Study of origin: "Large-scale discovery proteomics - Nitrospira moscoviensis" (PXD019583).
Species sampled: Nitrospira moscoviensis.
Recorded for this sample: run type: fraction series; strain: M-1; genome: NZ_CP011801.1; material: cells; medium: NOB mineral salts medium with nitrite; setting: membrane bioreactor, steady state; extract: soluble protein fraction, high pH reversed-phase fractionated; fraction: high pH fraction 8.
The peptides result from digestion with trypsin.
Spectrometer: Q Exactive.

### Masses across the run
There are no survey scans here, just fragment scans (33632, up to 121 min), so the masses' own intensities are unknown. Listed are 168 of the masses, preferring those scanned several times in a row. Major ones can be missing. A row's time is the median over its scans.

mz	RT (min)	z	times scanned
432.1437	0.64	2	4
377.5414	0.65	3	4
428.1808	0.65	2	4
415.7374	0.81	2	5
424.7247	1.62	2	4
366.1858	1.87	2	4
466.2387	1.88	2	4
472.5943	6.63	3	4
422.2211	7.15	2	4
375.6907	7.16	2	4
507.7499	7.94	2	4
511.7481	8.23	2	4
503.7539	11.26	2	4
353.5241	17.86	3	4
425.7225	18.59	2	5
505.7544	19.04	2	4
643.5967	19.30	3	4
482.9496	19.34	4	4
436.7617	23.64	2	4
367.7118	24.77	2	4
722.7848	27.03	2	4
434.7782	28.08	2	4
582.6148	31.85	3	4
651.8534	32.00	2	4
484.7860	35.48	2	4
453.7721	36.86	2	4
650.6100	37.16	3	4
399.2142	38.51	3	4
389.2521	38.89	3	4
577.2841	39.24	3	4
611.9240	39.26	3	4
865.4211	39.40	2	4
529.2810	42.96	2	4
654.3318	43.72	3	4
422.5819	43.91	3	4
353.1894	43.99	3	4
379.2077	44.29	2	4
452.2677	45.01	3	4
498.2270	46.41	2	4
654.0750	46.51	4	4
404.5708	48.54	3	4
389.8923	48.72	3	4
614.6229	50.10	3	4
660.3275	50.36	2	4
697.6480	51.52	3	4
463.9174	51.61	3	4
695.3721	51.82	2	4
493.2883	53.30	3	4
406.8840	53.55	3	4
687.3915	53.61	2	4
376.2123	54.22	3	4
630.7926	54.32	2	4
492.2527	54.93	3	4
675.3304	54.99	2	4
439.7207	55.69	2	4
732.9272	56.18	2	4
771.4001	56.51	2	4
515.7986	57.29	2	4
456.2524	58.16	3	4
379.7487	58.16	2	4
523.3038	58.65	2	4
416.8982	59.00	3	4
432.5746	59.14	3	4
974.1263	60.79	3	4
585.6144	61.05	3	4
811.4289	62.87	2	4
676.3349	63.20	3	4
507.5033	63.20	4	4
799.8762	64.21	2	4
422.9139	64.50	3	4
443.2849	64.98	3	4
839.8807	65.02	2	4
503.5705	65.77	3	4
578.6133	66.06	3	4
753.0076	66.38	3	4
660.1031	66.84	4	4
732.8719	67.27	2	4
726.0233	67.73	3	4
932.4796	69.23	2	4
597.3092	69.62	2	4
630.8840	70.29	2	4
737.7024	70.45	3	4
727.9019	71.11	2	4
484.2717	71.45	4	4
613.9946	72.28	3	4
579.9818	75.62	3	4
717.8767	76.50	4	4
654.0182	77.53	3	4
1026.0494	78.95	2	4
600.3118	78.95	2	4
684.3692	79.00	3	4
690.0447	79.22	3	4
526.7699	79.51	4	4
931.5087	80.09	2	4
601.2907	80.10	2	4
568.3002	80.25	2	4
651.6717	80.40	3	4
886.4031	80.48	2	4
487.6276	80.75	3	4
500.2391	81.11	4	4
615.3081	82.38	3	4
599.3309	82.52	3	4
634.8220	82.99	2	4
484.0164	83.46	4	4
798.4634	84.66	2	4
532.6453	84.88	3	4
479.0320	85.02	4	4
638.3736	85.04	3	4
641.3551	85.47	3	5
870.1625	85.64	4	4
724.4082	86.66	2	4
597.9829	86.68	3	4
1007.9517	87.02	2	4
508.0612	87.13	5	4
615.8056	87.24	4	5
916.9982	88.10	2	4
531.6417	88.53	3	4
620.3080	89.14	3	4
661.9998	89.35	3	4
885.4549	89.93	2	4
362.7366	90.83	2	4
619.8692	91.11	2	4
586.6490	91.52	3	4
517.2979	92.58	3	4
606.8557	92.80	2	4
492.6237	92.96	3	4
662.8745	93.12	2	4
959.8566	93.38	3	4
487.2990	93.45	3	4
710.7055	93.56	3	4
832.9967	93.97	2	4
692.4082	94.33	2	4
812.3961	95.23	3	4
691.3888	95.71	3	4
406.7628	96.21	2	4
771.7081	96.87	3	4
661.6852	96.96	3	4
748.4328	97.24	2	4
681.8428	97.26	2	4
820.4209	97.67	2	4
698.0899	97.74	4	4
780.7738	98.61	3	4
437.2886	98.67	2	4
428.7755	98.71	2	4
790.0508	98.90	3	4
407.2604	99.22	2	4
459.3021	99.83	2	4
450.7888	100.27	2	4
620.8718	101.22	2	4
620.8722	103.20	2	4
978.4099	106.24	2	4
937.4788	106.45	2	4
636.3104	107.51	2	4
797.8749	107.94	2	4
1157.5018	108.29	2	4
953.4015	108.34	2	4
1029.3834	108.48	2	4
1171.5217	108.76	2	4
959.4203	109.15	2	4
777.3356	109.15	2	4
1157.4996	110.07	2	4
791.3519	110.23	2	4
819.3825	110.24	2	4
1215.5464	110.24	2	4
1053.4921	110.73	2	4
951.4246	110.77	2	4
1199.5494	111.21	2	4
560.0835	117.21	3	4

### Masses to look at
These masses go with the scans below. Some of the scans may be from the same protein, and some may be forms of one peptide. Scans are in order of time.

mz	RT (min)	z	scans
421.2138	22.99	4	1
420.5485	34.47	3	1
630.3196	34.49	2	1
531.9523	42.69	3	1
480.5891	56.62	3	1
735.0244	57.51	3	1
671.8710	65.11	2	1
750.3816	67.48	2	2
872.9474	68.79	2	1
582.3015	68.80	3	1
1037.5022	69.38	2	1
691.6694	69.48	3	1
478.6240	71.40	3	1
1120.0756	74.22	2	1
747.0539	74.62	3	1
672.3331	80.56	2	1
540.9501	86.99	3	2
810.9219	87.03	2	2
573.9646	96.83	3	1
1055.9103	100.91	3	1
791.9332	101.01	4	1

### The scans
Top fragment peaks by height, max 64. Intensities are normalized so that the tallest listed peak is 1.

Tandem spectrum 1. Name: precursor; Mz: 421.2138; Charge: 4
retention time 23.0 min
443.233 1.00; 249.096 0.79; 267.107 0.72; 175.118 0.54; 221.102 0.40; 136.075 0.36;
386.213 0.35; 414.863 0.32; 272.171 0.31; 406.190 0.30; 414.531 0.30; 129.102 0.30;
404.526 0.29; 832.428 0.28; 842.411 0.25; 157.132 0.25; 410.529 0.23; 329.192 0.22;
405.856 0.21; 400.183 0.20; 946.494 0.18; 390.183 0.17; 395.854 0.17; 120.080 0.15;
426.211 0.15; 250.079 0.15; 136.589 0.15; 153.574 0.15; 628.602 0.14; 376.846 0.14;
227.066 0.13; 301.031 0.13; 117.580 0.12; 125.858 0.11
Proposed sequence: EHPYGTSRPTIGGGPR
How sure: 0.90
Protein: Uncharacterized protein (NITMOv2_1456, A0A0K2GAA6)
Peak annotations: [(175.118, "y1+"), (272.171, "y2+"), (136.589, "y2++"), (329.192, "y3+"), (386.213, "y4+"), (443.233, "y5+"), (267.107, "b2+"), (426.211, "y5-NH3+"), (249.096, "b2-H2O+"), (136.075, "imm Y")]

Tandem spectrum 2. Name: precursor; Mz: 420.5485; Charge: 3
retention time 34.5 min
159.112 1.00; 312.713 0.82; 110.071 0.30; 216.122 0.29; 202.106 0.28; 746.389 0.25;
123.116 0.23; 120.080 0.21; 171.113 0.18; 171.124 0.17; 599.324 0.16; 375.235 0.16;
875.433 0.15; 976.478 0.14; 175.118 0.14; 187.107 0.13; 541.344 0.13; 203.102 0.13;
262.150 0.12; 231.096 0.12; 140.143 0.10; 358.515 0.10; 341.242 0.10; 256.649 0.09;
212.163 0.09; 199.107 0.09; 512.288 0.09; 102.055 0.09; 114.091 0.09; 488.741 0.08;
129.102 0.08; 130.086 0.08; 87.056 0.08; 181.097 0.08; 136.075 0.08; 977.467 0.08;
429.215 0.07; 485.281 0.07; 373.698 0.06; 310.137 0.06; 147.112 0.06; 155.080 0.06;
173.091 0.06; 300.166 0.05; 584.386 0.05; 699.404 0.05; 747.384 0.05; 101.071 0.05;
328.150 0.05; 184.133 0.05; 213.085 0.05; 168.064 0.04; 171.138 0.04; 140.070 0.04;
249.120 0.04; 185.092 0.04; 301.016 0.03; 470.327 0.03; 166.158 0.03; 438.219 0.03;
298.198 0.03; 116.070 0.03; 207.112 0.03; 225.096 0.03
Proposed sequence: SVPTEFSHISR
How sure: 0.99
Protein: DNA mismatch repair protein MutL (mutL, A0A0K2GGW3)
Peak annotations: [(175.118, "y1+"), (262.150, "y2+"), (375.235, "y3+"), (512.288, "y4+"), (256.649, "y4++"), (599.324, "y5+"), (300.166, "y5++"), (746.389, "y6+"), (373.698, "y6++"), (875.433, "y7+"), (438.219, "y7++"), (976.478, "y8+"), (488.741, "y8++"), (358.515, "y9+++"), (187.107, "b2+"), (429.215, "y7-H2O++"), (159.112, "a2+"), (171.113, "internal PT-CO"), (181.097, "internal PT-H2O"), (199.107, "internal PT"), (203.102, "internal TE-CO"), (213.085, "internal TE-H2O"), (225.096, "internal SH"), (231.096, "internal TE"), (310.137, "internal PTE-H2O"), (328.150, "internal PTE"), (102.055, "imm E"), (110.071, "imm H"), (120.080, "imm F")]

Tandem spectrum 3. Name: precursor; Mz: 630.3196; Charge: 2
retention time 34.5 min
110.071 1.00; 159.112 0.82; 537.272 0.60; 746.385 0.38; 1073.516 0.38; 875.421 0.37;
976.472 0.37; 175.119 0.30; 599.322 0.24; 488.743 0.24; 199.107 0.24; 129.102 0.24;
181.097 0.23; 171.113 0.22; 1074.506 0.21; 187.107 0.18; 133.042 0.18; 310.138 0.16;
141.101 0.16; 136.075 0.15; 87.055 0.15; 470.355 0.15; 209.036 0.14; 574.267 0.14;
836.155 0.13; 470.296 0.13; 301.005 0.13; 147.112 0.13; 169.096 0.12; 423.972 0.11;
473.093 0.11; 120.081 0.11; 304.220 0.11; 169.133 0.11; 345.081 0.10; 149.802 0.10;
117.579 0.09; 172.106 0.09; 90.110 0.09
The same neutral mass as scan 2, in a different charge state and at about the same time. Recurring here: scan 2's b2+, y1+, y5+, y6+, y7+, y8+ and y8++.
Proposed sequence: SVPTEFSHISR
How sure: 0.99
Protein: DNA mismatch repair protein MutL (mutL, A0A0K2GGW3)
Peak annotations: [(175.119, "y1+"), (599.322, "y5+"), (746.385, "y6+"), (875.421, "y7+"), (976.472, "y8+"), (488.743, "y8++"), (1073.516, "y9+"), (537.272, "y9++"), (187.107, "b2+"), (169.096, "b2-H2O+"), (159.112, "a2+"), (171.113, "internal PT-CO"), (181.097, "internal PT-H2O"), (199.107, "internal PT"), (110.071, "imm H"), (120.081, "imm F")]

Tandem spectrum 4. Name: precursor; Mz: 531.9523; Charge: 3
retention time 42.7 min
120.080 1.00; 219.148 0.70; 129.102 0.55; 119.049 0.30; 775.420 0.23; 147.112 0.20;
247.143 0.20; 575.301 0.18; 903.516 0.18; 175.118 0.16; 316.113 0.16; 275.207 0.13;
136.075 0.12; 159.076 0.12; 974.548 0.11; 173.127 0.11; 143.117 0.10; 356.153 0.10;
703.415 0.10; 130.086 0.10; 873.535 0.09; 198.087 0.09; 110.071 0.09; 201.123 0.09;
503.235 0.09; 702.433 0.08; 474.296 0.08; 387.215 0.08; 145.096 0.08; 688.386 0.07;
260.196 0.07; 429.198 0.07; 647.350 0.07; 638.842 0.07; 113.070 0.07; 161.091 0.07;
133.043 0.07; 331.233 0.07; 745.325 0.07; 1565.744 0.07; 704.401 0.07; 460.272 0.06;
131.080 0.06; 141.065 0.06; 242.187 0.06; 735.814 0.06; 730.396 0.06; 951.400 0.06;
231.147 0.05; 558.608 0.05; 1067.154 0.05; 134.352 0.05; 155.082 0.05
Proposed sequence: KFVASGGTASLDEAIK
How sure: 0.99
Protein: Pyruvate:ferredoxin oxidoreductase gamma subunit (porC, A0A0K2G9G6)
Peak annotations: [(147.112, "y1+"), (260.196, "y2+"), (331.233, "y3+"), (460.272, "y4+"), (575.301, "y5+"), (688.386, "y6+"), (775.420, "y7+"), (647.350, "b7+"), (129.102, "y1-H2O+"), (130.086, "y1-NH3+"), (242.187, "y2-H2O+"), (316.113, "internal DEA"), (429.198, "internal LDEA"), (120.080, "imm F")]

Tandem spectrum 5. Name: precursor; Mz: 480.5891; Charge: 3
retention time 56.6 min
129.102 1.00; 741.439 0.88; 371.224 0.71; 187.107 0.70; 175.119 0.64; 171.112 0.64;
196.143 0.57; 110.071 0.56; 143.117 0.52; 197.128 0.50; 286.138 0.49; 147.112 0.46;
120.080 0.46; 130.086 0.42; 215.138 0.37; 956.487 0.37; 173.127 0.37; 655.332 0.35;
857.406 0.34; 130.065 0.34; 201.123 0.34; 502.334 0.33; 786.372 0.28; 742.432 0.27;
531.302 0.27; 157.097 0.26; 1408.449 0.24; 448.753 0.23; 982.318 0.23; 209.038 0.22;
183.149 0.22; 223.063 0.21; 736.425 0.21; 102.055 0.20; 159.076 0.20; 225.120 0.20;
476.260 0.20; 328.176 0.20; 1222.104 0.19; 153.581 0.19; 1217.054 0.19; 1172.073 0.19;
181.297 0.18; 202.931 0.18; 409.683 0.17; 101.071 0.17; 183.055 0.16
Proposed sequence: VGLDVVAMHEELK
How sure: 0.99
Protein: Putative HAD-like hydrolase, purine nucleotidase (NITMOv2_4584, A0A0K2GK28)
Peak annotations: [(147.112, "y1+"), (655.332, "y5+"), (328.176, "y5++"), (786.372, "y6+"), (857.406, "y7+"), (956.487, "y8+"), (157.097, "b2+"), (130.086, "y1-NH3+"), (371.224, "y3-H2O+"), (129.102, "a2+"), (286.138, "internal GLD"), (102.055, "imm E"), (110.071, "imm H")]

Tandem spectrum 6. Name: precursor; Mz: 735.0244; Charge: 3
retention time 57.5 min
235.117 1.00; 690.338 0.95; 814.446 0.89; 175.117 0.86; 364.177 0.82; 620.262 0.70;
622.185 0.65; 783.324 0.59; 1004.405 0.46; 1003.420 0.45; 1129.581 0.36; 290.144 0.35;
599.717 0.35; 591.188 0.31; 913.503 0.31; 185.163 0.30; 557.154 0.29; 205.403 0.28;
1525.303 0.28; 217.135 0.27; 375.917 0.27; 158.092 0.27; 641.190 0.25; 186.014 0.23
Proposed sequence: SSKPGTLISASGIGYYGASDDR selected as M+1
How sure: 0.60
Protein: Epimerase family protein YfcH (NITMOv2_0139, A0A0K2G6U5), if the peptide is right
Peak annotations: [(175.117, "y1+"), (290.144, "y2+"), (620.262, "y6+"), (783.324, "y7+"), (1003.420, "y9+"), (158.092, "y1-NH3+")]

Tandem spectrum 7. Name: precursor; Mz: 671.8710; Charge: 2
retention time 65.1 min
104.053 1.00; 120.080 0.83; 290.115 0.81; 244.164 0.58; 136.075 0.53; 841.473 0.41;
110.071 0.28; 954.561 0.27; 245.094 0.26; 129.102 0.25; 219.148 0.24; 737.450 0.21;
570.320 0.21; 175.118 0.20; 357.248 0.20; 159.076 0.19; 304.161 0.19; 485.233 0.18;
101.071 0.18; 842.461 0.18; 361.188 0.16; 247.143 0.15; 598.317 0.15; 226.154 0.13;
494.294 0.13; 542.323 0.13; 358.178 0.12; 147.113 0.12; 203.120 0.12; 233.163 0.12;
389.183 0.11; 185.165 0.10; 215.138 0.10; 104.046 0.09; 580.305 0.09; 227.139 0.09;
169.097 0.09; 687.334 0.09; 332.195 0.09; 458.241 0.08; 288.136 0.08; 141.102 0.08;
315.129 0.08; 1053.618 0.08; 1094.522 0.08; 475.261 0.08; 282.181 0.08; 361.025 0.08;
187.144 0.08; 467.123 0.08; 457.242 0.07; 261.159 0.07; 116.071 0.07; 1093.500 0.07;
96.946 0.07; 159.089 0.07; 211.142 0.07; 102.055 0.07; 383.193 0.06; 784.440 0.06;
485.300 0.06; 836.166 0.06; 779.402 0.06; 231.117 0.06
Proposed sequence: TGMVLGLEGGALPK
How sure: 0.99
Protein: Epimerase family protein YfcH (NITMOv2_0139, A0A0K2G6U5)
Peak annotations: [(147.113, "y1+"), (244.164, "y2+"), (357.248, "y3+"), (485.300, "y5+"), (542.323, "y6+"), (784.440, "y8+"), (841.473, "y9+"), (954.561, "y10+"), (1053.618, "y11+"), (159.076, "b2+"), (290.115, "b3+"), (389.183, "b4+"), (129.102, "y1-H2O+"), (226.154, "y2-H2O+"), (227.139, "y2-NH3+"), (361.188, "a4+"), (282.181, "internal ALP"), (288.136, "internal GMV"), (315.129, "internal EGGA"), (102.055, "imm E"), (104.053, "imm M")]

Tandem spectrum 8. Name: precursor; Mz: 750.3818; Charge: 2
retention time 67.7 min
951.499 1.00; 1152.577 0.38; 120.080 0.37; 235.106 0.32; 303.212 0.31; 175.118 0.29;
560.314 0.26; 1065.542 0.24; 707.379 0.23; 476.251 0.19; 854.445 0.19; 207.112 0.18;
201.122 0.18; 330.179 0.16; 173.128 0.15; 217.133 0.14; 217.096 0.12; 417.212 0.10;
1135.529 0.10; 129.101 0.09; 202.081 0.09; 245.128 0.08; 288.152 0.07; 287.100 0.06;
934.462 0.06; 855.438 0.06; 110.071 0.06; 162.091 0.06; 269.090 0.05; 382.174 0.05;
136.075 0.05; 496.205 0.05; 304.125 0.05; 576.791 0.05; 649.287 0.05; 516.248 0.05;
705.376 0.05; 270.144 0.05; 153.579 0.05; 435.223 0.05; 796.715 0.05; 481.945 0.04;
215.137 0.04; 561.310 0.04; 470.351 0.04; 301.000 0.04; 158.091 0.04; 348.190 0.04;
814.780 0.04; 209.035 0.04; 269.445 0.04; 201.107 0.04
Proposed sequence: FSISNPFFGAEKR
How sure: 0.99
Protein: Pyruvate:ferredoxin oxidoreductase gamma subunit (porC, A0A0K2G9G6)
Peak annotations: [(175.118, "y1+"), (303.212, "y2+"), (560.314, "y5+"), (707.379, "y6+"), (854.445, "y7+"), (951.499, "y8+"), (476.251, "y8++"), (1065.542, "y9+"), (1152.577, "y10+"), (576.791, "y10++"), (235.106, "b2+"), (348.190, "b3+"), (435.223, "b4+"), (158.091, "y1-NH3+"), (934.462, "y8-NH3+"), (217.096, "b2-H2O+"), (330.179, "b3-H2O+"), (417.212, "b4-H2O+"), (207.112, "a2+"), (173.128, "internal SI-CO"), (201.122, "internal SI"), (202.081, "internal SN"), (217.133, "internal PF-CO"), (245.128, "internal PF"), (270.144, "internal SIS-H2O"), (288.152, "internal SIS"), (120.080, "imm F")]

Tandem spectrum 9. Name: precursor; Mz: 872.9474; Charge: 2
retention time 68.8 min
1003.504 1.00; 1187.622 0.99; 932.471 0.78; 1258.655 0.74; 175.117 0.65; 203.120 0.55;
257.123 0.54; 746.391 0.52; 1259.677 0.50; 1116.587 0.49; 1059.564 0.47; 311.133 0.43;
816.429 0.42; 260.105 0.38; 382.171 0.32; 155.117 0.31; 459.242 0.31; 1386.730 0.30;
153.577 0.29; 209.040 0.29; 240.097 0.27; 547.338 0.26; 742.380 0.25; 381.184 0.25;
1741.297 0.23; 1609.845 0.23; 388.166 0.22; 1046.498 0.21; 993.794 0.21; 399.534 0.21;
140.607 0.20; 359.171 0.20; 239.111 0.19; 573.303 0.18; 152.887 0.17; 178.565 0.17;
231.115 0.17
Proposed sequence: VMQQAALAWSTVHFR
How sure: 0.99
Protein: DNA mismatch repair protein MutL (mutL, A0A0K2GGW3)
Peak annotations: [(175.117, "y1+"), (459.242, "y3+"), (746.391, "y6+"), (932.471, "y7+"), (1003.504, "y8+"), (1116.587, "y9+"), (1187.622, "y10+"), (1258.655, "y11+"), (1386.730, "y12+"), (231.115, "b2+"), (359.171, "b3+"), (742.380, "b7+"), (203.120, "a2+"), (257.123, "internal QQ"), (260.105, "internal MQ")]

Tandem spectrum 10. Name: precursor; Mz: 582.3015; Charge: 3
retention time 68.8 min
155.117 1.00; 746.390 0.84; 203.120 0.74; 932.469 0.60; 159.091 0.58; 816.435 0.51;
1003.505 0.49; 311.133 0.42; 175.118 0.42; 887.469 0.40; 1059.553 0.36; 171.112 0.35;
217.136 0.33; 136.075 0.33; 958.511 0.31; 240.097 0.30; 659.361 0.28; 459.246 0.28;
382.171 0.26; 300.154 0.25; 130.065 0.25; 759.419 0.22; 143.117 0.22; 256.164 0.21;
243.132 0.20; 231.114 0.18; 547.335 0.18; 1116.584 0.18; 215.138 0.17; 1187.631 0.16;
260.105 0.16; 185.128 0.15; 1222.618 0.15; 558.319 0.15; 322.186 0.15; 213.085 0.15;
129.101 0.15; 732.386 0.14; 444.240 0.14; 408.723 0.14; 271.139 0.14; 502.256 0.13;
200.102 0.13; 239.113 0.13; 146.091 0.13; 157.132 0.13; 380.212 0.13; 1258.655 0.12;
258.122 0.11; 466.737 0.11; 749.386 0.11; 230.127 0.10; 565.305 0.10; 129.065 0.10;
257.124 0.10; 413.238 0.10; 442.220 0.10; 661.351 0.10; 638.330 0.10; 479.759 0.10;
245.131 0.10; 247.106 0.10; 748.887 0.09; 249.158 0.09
Same neutral mass as scan 9, in a different charge state and at about the same time. The peaks in common include that scan's y1+, y3+, y6+, y7+, y8+, y9+, y10+ and y11+.
Proposed sequence: VMQQAALAWSTVHFR
How sure: 0.99
Protein: DNA mismatch repair protein MutL (mutL, A0A0K2GGW3)
Peak annotations: [(175.118, "y1+"), (322.186, "y2+"), (459.246, "y3+"), (230.127, "y3++"), (558.319, "y4+"), (659.361, "y5+"), (746.390, "y6+"), (932.469, "y7+"), (466.737, "y7++"), (1003.505, "y8+"), (502.256, "y8++"), (1116.584, "y9+"), (1187.631, "y10+"), (1258.655, "y11+"), (231.114, "b2+"), (442.220, "y3-NH3+"), (748.887, "y13-H2O++"), (749.386, "y13-NH3++"), (203.120, "a2+"), (256.164, "internal AAL"), (271.139, "internal QAA"), (159.091, "imm W")]

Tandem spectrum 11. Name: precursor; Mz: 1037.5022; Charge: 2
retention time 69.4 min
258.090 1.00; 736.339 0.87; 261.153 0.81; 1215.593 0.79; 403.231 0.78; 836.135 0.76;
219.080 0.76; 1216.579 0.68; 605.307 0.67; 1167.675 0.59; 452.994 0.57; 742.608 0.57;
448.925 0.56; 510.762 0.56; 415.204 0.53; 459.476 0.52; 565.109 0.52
Proposed sequence: MSGLGGQGAVTAAHVMAMAANK selected as M+1
How sure: 0.90
Protein: Pyruvate:ferredoxin oxidoreductase gamma subunit (porC, A0A0K2G9G6)
Peak annotations: [(261.153, "y2+"), (403.231, "y4+"), (605.307, "y6+"), (736.339, "y7+"), (1215.593, "y12+"), (219.080, "b2+"), (258.090, "b3-H2O+")]

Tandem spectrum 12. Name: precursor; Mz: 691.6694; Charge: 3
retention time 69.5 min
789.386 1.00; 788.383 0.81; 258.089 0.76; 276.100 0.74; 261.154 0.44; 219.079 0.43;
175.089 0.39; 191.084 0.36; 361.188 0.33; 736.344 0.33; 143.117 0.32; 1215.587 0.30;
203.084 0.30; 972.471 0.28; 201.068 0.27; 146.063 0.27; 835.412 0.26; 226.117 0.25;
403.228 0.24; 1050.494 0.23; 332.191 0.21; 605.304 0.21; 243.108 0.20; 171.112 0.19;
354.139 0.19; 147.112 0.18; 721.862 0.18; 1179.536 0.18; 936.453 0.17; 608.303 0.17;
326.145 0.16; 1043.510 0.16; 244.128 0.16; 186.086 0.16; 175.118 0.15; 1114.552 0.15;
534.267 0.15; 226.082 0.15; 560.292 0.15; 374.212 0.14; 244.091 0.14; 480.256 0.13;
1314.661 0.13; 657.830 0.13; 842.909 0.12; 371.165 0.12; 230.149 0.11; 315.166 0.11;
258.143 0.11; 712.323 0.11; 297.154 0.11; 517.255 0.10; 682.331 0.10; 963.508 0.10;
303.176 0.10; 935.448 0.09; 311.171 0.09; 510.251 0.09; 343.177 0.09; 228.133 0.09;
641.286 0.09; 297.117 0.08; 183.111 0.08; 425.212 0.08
Proposed sequence: MSGLGGQGAVTAAHVMAMAANK
How sure: 0.99
Protein: Pyruvate:ferredoxin oxidoreductase gamma subunit (porC, A0A0K2G9G6)
Peak annotations: [(147.112, "y1+"), (261.154, "y2+"), (332.191, "y3+"), (403.228, "y4+"), (534.267, "y5+"), (605.304, "y6+"), (736.344, "y7+"), (835.412, "y8+"), (972.471, "y9+"), (1043.510, "y10+"), (1114.552, "y11+"), (1215.587, "y12+"), (608.303, "y12++"), (1314.661, "y13+"), (657.830, "y13++"), (721.862, "y15++"), (842.909, "y18++"), (219.079, "b2+"), (276.100, "b3+"), (244.128, "y2-NH3+"), (315.166, "y3-NH3+"), (201.068, "b2-H2O+"), (258.089, "b3-H2O+"), (191.084, "a2+"), (143.117, "internal GL-CO"), (171.112, "internal GL"), (186.086, "internal GQ"), (228.133, "internal GLG"), (243.108, "internal GGQ"), (258.143, "internal SGL")]
Likely also present: AMENFPMWAGAR (2+, m/z 690.81): y1+ 175.118, b2+ 203.084, y3+ 303.176, y4+ 374.212, y5+ 560.292, y7+ 788.383, y8+ 935.448

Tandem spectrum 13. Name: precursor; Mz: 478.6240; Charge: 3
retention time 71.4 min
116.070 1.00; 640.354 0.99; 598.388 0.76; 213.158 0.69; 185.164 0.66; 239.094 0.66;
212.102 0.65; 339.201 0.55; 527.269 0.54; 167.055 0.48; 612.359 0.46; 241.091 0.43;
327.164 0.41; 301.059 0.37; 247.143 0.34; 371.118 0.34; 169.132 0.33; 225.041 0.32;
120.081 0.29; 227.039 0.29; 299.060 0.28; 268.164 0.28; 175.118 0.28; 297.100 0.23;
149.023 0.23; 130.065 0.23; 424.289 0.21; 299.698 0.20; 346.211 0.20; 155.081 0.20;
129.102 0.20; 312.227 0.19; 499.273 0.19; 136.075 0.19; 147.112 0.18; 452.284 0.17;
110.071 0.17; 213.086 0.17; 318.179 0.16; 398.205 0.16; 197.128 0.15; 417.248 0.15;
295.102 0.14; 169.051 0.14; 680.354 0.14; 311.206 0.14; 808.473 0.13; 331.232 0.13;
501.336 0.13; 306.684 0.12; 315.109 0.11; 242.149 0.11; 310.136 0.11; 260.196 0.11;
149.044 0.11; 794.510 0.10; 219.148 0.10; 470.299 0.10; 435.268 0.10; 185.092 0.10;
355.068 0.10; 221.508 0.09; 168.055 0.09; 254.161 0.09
Proposed sequence: RPSWLPVPGLALK
How sure: 0.99
Protein: Epimerase family protein YfcH (NITMOv2_0139, A0A0K2G6U5)
Peak annotations: [(147.112, "y1+"), (260.196, "y2+"), (331.232, "y3+"), (501.336, "y5+"), (598.388, "y6+"), (299.698, "y6++"), (794.510, "y8+"), (254.161, "b2+"), (527.269, "b4+"), (640.354, "b5+"), (129.102, "y1-H2O+"), (499.273, "a4+"), (612.359, "a5+")]

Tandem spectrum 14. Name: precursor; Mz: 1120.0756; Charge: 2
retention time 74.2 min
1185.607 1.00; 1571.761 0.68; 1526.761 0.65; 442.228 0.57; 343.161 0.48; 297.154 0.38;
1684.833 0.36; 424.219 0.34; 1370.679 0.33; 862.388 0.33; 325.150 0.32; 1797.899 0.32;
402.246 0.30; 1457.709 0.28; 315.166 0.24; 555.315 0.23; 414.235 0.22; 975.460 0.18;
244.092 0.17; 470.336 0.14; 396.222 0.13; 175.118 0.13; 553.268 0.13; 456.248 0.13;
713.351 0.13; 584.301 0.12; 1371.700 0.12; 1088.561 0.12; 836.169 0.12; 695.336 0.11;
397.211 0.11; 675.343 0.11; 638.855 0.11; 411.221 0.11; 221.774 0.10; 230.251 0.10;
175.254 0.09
Proposed sequence: EGGVVIINSGQPLLSEEDVQR
How sure: 0.99
Protein: Pyruvate:ferredoxin oxidoreductase gamma subunit (porC, A0A0K2G9G6)
Peak annotations: [(175.118, "y1+"), (402.246, "y3+"), (862.388, "y7+"), (975.460, "y8+"), (1088.561, "y9+"), (1185.607, "y10+"), (1370.679, "y12+"), (1457.709, "y13+"), (1571.761, "y14+"), (1684.833, "y15+"), (1797.899, "y16+"), (244.092, "b3+"), (343.161, "b4+"), (442.228, "b5+"), (555.315, "b6+"), (584.301, "y10-H2O++"), (325.150, "b4-H2O+"), (424.219, "b5-H2O+"), (315.166, "a4+"), (414.235, "a5+"), (396.222, "internal GQPL")]

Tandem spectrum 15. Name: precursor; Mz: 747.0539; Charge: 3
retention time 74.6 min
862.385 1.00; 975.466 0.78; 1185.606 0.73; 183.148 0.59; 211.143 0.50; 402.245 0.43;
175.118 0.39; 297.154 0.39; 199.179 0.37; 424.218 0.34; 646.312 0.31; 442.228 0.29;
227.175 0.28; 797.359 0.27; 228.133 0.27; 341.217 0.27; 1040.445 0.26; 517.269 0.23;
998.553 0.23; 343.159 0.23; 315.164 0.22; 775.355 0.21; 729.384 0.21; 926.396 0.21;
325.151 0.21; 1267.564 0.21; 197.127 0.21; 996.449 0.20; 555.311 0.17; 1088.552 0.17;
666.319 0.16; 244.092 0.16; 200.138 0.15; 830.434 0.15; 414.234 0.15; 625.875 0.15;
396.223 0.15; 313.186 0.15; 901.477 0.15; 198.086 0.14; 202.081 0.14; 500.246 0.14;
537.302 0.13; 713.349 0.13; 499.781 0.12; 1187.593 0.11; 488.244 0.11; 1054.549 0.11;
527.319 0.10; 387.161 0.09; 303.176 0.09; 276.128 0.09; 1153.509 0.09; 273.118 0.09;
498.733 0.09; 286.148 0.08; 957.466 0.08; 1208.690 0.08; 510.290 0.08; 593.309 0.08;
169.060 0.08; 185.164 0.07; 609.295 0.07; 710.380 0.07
The same neutral mass as scan 14, in a different charge state and at about the same time. Shared peaks include that scan's b5+, b6+, y1+, y3+, y7+, y8+, y9+ and y10+.
Proposed sequence: EGGVVIINSGQPLLSEEDVQR
How sure: 0.99
Protein: Pyruvate:ferredoxin oxidoreductase gamma subunit (porC, A0A0K2G9G6)
Peak annotations: [(175.118, "y1+"), (303.176, "y2+"), (402.245, "y3+"), (517.269, "y4+"), (646.312, "y5+"), (775.355, "y6+"), (862.385, "y7+"), (975.466, "y8+"), (1088.552, "y9+"), (1185.606, "y10+"), (593.309, "y10++"), (244.092, "b3+"), (343.159, "b4+"), (442.228, "b5+"), (555.311, "b6+"), (1054.549, "b11+"), (286.148, "y2-NH3+"), (500.246, "y4-NH3+"), (957.466, "y8-H2O+"), (169.060, "b2-H2O+"), (325.151, "b4-H2O+"), (424.218, "b5-H2O+"), (537.302, "b6-H2O+"), (315.164, "a4+"), (414.234, "a5+"), (527.319, "a6+"), (183.148, "internal PL-CO"), (199.179, "internal II-CO"), (200.138, "internal IN-CO"), (202.081, "internal NS"), (211.143, "internal PL"), (227.175, "internal II"), (228.133, "internal IN"), (273.118, "internal SGQ"), (313.186, "internal GGVV"), (341.217, "internal IIN"), (387.161, "internal NSGQ"), (396.223, "internal GQPL")]

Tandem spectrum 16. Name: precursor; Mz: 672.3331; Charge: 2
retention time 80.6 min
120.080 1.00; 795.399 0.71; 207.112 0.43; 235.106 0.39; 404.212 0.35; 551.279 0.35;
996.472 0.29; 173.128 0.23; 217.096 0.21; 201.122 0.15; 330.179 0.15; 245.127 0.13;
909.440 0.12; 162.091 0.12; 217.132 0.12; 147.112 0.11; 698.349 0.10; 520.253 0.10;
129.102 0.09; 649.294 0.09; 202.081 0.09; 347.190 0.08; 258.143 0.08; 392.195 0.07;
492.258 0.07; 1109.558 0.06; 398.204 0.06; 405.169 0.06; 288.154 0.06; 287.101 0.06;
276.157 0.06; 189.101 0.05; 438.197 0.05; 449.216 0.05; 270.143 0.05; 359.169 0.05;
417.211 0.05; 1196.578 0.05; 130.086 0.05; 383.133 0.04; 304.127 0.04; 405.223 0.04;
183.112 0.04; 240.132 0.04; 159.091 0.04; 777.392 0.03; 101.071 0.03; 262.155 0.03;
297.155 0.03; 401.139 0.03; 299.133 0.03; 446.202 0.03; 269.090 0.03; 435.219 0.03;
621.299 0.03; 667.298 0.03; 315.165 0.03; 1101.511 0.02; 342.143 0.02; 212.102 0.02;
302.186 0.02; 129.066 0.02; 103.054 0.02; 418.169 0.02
Against scan 8, this peptide measures about 156.10 Da lighter. Recurring here: scan 8's b2+ and b4+. Shifted by that mass: scan 8's y2+ to 147.112 (y1+ here), y5+ to 404.212 (y4+ here), y6+ to 551.279 (y5+ here), y7+ to 698.349 (y6+ here), y8+ to 795.399 (y7+ here).
Proposed sequence: FSISNPFFGAEK
How sure: 0.99
Protein: Pyruvate:ferredoxin oxidoreductase gamma subunit (porC, A0A0K2G9G6)
Peak annotations: [(147.112, "y1+"), (276.157, "y2+"), (347.190, "y3+"), (404.212, "y4+"), (551.279, "y5+"), (698.349, "y6+"), (795.399, "y7+"), (398.204, "y7++"), (909.440, "y8+"), (996.472, "y9+"), (1109.558, "y10+"), (1196.578, "y11+"), (235.106, "b2+"), (435.219, "b4+"), (129.102, "y1-H2O+"), (130.086, "y1-NH3+"), (258.143, "y2-H2O+"), (777.392, "y7-H2O+"), (217.096, "b2-H2O+"), (330.179, "b3-H2O+"), (417.211, "b4-H2O+"), (207.112, "a2+"), (101.071, "internal GA-CO"), (129.066, "internal GA"), (173.128, "internal SI-CO"), (183.112, "internal SI-H2O"), (201.122, "internal SI"), (202.081, "internal SN"), (212.102, "internal NP"), (217.132, "internal PF-CO"), (245.127, "internal PF"), (270.143, "internal SIS-H2O"), (288.154, "internal SIS"), (297.155, "internal ISN-H2O"), (299.133, "internal SNP"), (315.165, "internal ISN"), (359.169, "internal NPF"), (392.195, "internal PFF"), (446.202, "internal SNPF"), (449.216, "internal PFFG"), (520.253, "internal PFFGA"), (649.294, "internal PFFGAE"), (120.080, "imm F")]

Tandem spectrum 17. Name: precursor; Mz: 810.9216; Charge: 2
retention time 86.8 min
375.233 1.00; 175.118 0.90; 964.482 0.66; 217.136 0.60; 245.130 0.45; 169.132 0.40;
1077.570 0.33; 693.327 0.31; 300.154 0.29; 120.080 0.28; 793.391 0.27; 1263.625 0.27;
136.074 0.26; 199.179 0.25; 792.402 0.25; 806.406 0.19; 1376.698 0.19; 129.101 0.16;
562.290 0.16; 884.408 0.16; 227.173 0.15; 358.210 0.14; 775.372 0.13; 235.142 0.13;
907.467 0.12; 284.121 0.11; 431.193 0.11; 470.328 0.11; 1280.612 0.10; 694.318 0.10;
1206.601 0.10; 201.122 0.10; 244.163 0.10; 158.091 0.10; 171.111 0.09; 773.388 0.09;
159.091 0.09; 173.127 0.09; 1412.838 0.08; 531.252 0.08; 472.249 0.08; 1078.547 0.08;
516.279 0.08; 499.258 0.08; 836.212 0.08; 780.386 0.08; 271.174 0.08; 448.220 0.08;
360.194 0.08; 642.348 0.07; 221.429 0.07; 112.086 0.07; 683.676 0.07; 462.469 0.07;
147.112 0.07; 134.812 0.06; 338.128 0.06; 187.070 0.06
Proposed sequence: IMLGELGTLMTTGQR
How sure: 0.99
Protein: Epimerase family protein YfcH (NITMOv2_0139, A0A0K2G6U5)
Peak annotations: [(175.118, "y1+"), (360.194, "y3+"), (562.290, "y5+"), (693.327, "y6+"), (806.406, "y7+"), (907.467, "y8+"), (964.482, "y9+"), (1077.570, "y10+"), (1206.601, "y11+"), (1263.625, "y12+"), (1376.698, "y13+"), (245.130, "b2+"), (358.210, "b3+"), (158.091, "y1-NH3+"), (217.136, "a2+"), (171.111, "internal LG"), (187.070, "internal GE"), (300.154, "internal LGE"), (431.193, "internal MLGE"), (112.086, "imm R-NH3")]

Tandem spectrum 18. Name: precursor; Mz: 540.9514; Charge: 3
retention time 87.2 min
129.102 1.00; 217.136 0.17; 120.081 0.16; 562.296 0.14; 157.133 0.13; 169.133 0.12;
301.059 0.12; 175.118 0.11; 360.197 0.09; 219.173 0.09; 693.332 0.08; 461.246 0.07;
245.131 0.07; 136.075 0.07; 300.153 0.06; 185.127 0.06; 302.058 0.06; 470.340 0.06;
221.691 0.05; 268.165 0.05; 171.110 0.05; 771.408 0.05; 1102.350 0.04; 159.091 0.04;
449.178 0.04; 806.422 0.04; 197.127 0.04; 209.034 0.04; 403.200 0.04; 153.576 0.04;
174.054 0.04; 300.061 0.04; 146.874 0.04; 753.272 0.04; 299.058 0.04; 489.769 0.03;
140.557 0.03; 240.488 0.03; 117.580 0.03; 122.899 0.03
Same neutral mass as scan 17, at another charge and at about the same time. The peaks in common include that scan's b2+, y1+, y3+, y5+, y6+ and y7+.
Proposed sequence: IMLGELGTLMTTGQR
How sure: 0.99
Protein: Epimerase family protein YfcH (NITMOv2_0139, A0A0K2G6U5)
Peak annotations: [(175.118, "y1+"), (360.197, "y3+"), (461.246, "y4+"), (562.296, "y5+"), (693.332, "y6+"), (806.422, "y7+"), (245.131, "b2+"), (217.136, "a2+"), (300.153, "internal LGE"), (403.200, "internal GTLM")]

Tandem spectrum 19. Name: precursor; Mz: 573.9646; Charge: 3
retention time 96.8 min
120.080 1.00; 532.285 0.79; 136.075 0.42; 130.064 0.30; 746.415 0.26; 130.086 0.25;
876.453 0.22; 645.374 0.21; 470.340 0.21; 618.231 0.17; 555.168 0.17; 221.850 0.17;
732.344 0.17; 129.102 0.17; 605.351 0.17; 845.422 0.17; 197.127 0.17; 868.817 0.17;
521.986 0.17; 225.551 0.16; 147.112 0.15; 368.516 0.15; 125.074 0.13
Proposed sequence: RLFDLTEIFDHWK
How sure: 0.99
Protein: CMP/dCMP-type deaminase domain-containing protein (NITMOv2_1374, A0A0K2G9Z9)
Peak annotations: [(147.112, "y1+"), (732.344, "y5+"), (845.422, "y6+"), (532.285, "b4+"), (645.374, "b5+"), (746.415, "b6+"), (129.102, "y1-H2O+"), (130.086, "y1-NH3+"), (120.080, "imm F")]

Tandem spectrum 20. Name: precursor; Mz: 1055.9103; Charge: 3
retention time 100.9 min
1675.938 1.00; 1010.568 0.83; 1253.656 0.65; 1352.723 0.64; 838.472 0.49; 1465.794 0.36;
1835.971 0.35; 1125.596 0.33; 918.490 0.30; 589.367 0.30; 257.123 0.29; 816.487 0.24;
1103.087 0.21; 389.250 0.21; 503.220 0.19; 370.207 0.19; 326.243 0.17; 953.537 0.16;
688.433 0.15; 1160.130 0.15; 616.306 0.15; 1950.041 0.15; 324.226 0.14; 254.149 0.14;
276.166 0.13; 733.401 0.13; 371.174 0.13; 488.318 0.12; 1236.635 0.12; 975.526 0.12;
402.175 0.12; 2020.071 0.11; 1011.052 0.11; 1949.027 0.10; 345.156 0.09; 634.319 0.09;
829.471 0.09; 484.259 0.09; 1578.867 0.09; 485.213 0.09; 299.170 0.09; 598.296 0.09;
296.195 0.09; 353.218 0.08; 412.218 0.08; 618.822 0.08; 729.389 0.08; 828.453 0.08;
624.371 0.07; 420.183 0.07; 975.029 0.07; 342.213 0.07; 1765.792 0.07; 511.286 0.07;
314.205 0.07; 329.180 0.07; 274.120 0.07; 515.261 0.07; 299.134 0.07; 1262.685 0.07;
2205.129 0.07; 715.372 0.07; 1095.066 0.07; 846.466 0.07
Proposed sequence: IVLTGGTGFIGQALC[Carbamidomethyl]PLLVQDGHQVTVLTR selected as M+2
How sure: 0.98
Protein: Epimerase family protein YfcH (NITMOv2_0139, A0A0K2G6U5)
Peak annotations: [(276.166, "y2+"), (389.250, "y3+"), (488.318, "y4+"), (589.367, "y5+"), (688.433, "y6+"), (816.487, "y7+"), (953.537, "y8+"), (1010.568, "y9+"), (1125.596, "y10+"), (1253.656, "y11+"), (1352.723, "y12+"), (1465.794, "y13+"), (733.401, "y13++"), (1578.867, "y14+"), (1675.938, "y15+"), (838.472, "y15++"), (1835.971, "y16+"), (918.490, "y16++"), (1949.027, "y17+"), (975.029, "y17++"), (2020.071, "y18+"), (2205.129, "y20+"), (1103.087, "y20++"), (326.243, "b3+"), (846.466, "b9+"), (1236.635, "y11-NH3+"), (618.822, "y11-NH3++"), (829.471, "y15-H2O++"), (624.371, "b7-H2O+"), (828.453, "b9-H2O+"), (257.123, "internal GQA"), (274.120, "internal LC[Carbamidomethyl]"), (296.195, "internal VLT-H2O"), (299.170, "internal IGQ"), (314.205, "internal VLT"), (324.226, "internal PLL"), (329.180, "internal QVT"), (345.156, "internal ALC[Carbamidomethyl]"), (370.207, "internal IGQA"), (371.174, "internal LC[Carbamidomethyl]P"), (484.259, "internal LC[Carbamidomethyl]PL"), (975.526, "y17++ 13C"), (1950.041, "y17+ 13C")]

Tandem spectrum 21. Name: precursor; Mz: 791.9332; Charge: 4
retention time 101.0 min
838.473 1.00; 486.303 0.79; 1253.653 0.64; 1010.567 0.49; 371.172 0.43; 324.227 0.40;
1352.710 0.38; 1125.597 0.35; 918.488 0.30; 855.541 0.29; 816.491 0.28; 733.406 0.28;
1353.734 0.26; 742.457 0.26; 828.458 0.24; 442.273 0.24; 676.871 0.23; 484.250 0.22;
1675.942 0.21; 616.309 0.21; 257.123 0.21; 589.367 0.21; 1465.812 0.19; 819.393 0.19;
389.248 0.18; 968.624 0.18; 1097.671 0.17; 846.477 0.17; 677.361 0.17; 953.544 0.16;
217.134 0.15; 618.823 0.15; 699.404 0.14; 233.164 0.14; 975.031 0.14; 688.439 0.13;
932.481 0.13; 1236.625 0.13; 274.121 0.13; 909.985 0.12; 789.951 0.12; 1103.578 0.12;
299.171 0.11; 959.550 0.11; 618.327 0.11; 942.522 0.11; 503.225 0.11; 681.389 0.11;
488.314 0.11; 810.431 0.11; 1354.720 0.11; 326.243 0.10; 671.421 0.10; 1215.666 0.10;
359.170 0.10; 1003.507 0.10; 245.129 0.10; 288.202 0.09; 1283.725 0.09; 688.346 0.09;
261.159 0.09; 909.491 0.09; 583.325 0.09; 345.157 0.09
Proposed sequence: IVLTGGTGFIGQALC[Carbamidomethyl]PLLVQDGHQVTVLTR selected as M+1
How sure: 0.95
Protein: Epimerase family protein YfcH (NITMOv2_0139, A0A0K2G6U5)
Peak annotations: [(389.248, "y3+"), (488.314, "y4+"), (589.367, "y5+"), (688.439, "y6+"), (816.491, "y7+"), (953.544, "y8+"), (1010.567, "y9+"), (1125.597, "y10+"), (1253.653, "y11+"), (1352.710, "y12+"), (676.871, "y12++"), (1465.812, "y13+"), (733.406, "y13++"), (789.951, "y14++"), (1675.942, "y15+"), (838.473, "y15++"), (918.488, "y16++"), (975.031, "y17++"), (326.243, "b3+"), (699.404, "b8+"), (846.477, "b9+"), (959.550, "b10+"), (1215.666, "b13+"), (1236.625, "y11-NH3+"), (618.327, "y11-H2O++"), (618.823, "y11-NH3++"), (909.491, "y16-H2O++"), (909.985, "y16-NH3++"), (681.389, "b8-H2O+"), (828.458, "b9-H2O+"), (233.164, "internal FI-CO"), (257.123, "internal GQA"), (261.159, "internal FI"), (274.121, "internal LC[Carbamidomethyl]"), (299.171, "internal IGQ"), (324.227, "internal PLL"), (345.157, "internal ALC[Carbamidomethyl]"), (371.172, "internal LC[Carbamidomethyl]P")]

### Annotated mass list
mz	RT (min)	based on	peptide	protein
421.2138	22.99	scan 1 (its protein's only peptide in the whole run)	EHPYGTSRPTIGGGPR	Uncharacterized protein (A0A0K2GAA6) (rests on one peptide)
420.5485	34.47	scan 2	SVPTEFSHISR	mutL
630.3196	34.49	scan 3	SVPTEFSHISR	mutL
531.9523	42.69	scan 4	KFVASGGTASLDEAIK	porC
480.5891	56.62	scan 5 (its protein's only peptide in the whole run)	VGLDVVAMHEELK	Putative HAD-like hydrolase, purine nucleotidase (A0A0K2GK28) (rests on one peptide)
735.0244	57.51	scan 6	SSKPGTLISASGIGYYGASDDR selected as M+1 (uncertain)	Epimerase family protein YfcH (A0A0K2G6U5), if the peptide is right
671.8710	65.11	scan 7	TGMVLGLEGGALPK	Epimerase family protein YfcH (A0A0K2G6U5)
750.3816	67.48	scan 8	FSISNPFFGAEKR	porC
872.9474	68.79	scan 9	VMQQAALAWSTVHFR	mutL
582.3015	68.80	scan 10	VMQQAALAWSTVHFR	mutL
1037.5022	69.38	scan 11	MSGLGGQGAVTAAHVMAMAANK selected as M+1	porC
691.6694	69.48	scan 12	MSGLGGQGAVTAAHVMAMAANK	porC
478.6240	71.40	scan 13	RPSWLPVPGLALK	Epimerase family protein YfcH (A0A0K2G6U5)
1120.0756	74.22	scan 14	EGGVVIINSGQPLLSEEDVQR	porC
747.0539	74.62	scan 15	EGGVVIINSGQPLLSEEDVQR	porC
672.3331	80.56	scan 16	FSISNPFFGAEK	porC
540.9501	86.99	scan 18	IMLGELGTLMTTGQR	Epimerase family protein YfcH (A0A0K2G6U5)
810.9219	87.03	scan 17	IMLGELGTLMTTGQR	Epimerase family protein YfcH (A0A0K2G6U5)
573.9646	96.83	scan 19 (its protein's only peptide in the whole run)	RLFDLTEIFDHWK	CMP/dCMP-type deaminase domain-containing protein (A0A0K2G9Z9) (rests on one peptide)
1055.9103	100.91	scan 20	IVLTGGTGFIGQALC[Carbamidomethyl]PLLVQDGHQVTVLTR selected as M+2	Epimerase family protein YfcH (A0A0K2G6U5)
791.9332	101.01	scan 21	IVLTGGTGFIGQALC[Carbamidomethyl]PLLVQDGHQVTVLTR selected as M+1	Epimerase family protein YfcH (A0A0K2G6U5)

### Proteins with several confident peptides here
- Scans 2, 3, 9 and 10: 2 peptides of DNA mismatch repair protein MutL (mutL, A0A0K2GGW3). These scans cover residues 168-193 of its 593 residues.
- Scans 4, 8, 11, 12, 14, 15 and 16: 5 peptides of Pyruvate:ferredoxin oxidoreductase gamma subunit (porC, A0A0K2G9G6). These scans cover residues 10-31, 35-47, 98-118 and 176-191 of its 235 residues.
- Scans 7, 13, 17, 18, 20 and 21: 4 peptides of Epimerase family protein YfcH (NITMOv2_0139, A0A0K2G6U5). These scans cover residues 3-32, 168-181 and 249-276 of its 309 residues. Scan 6 may belong here too.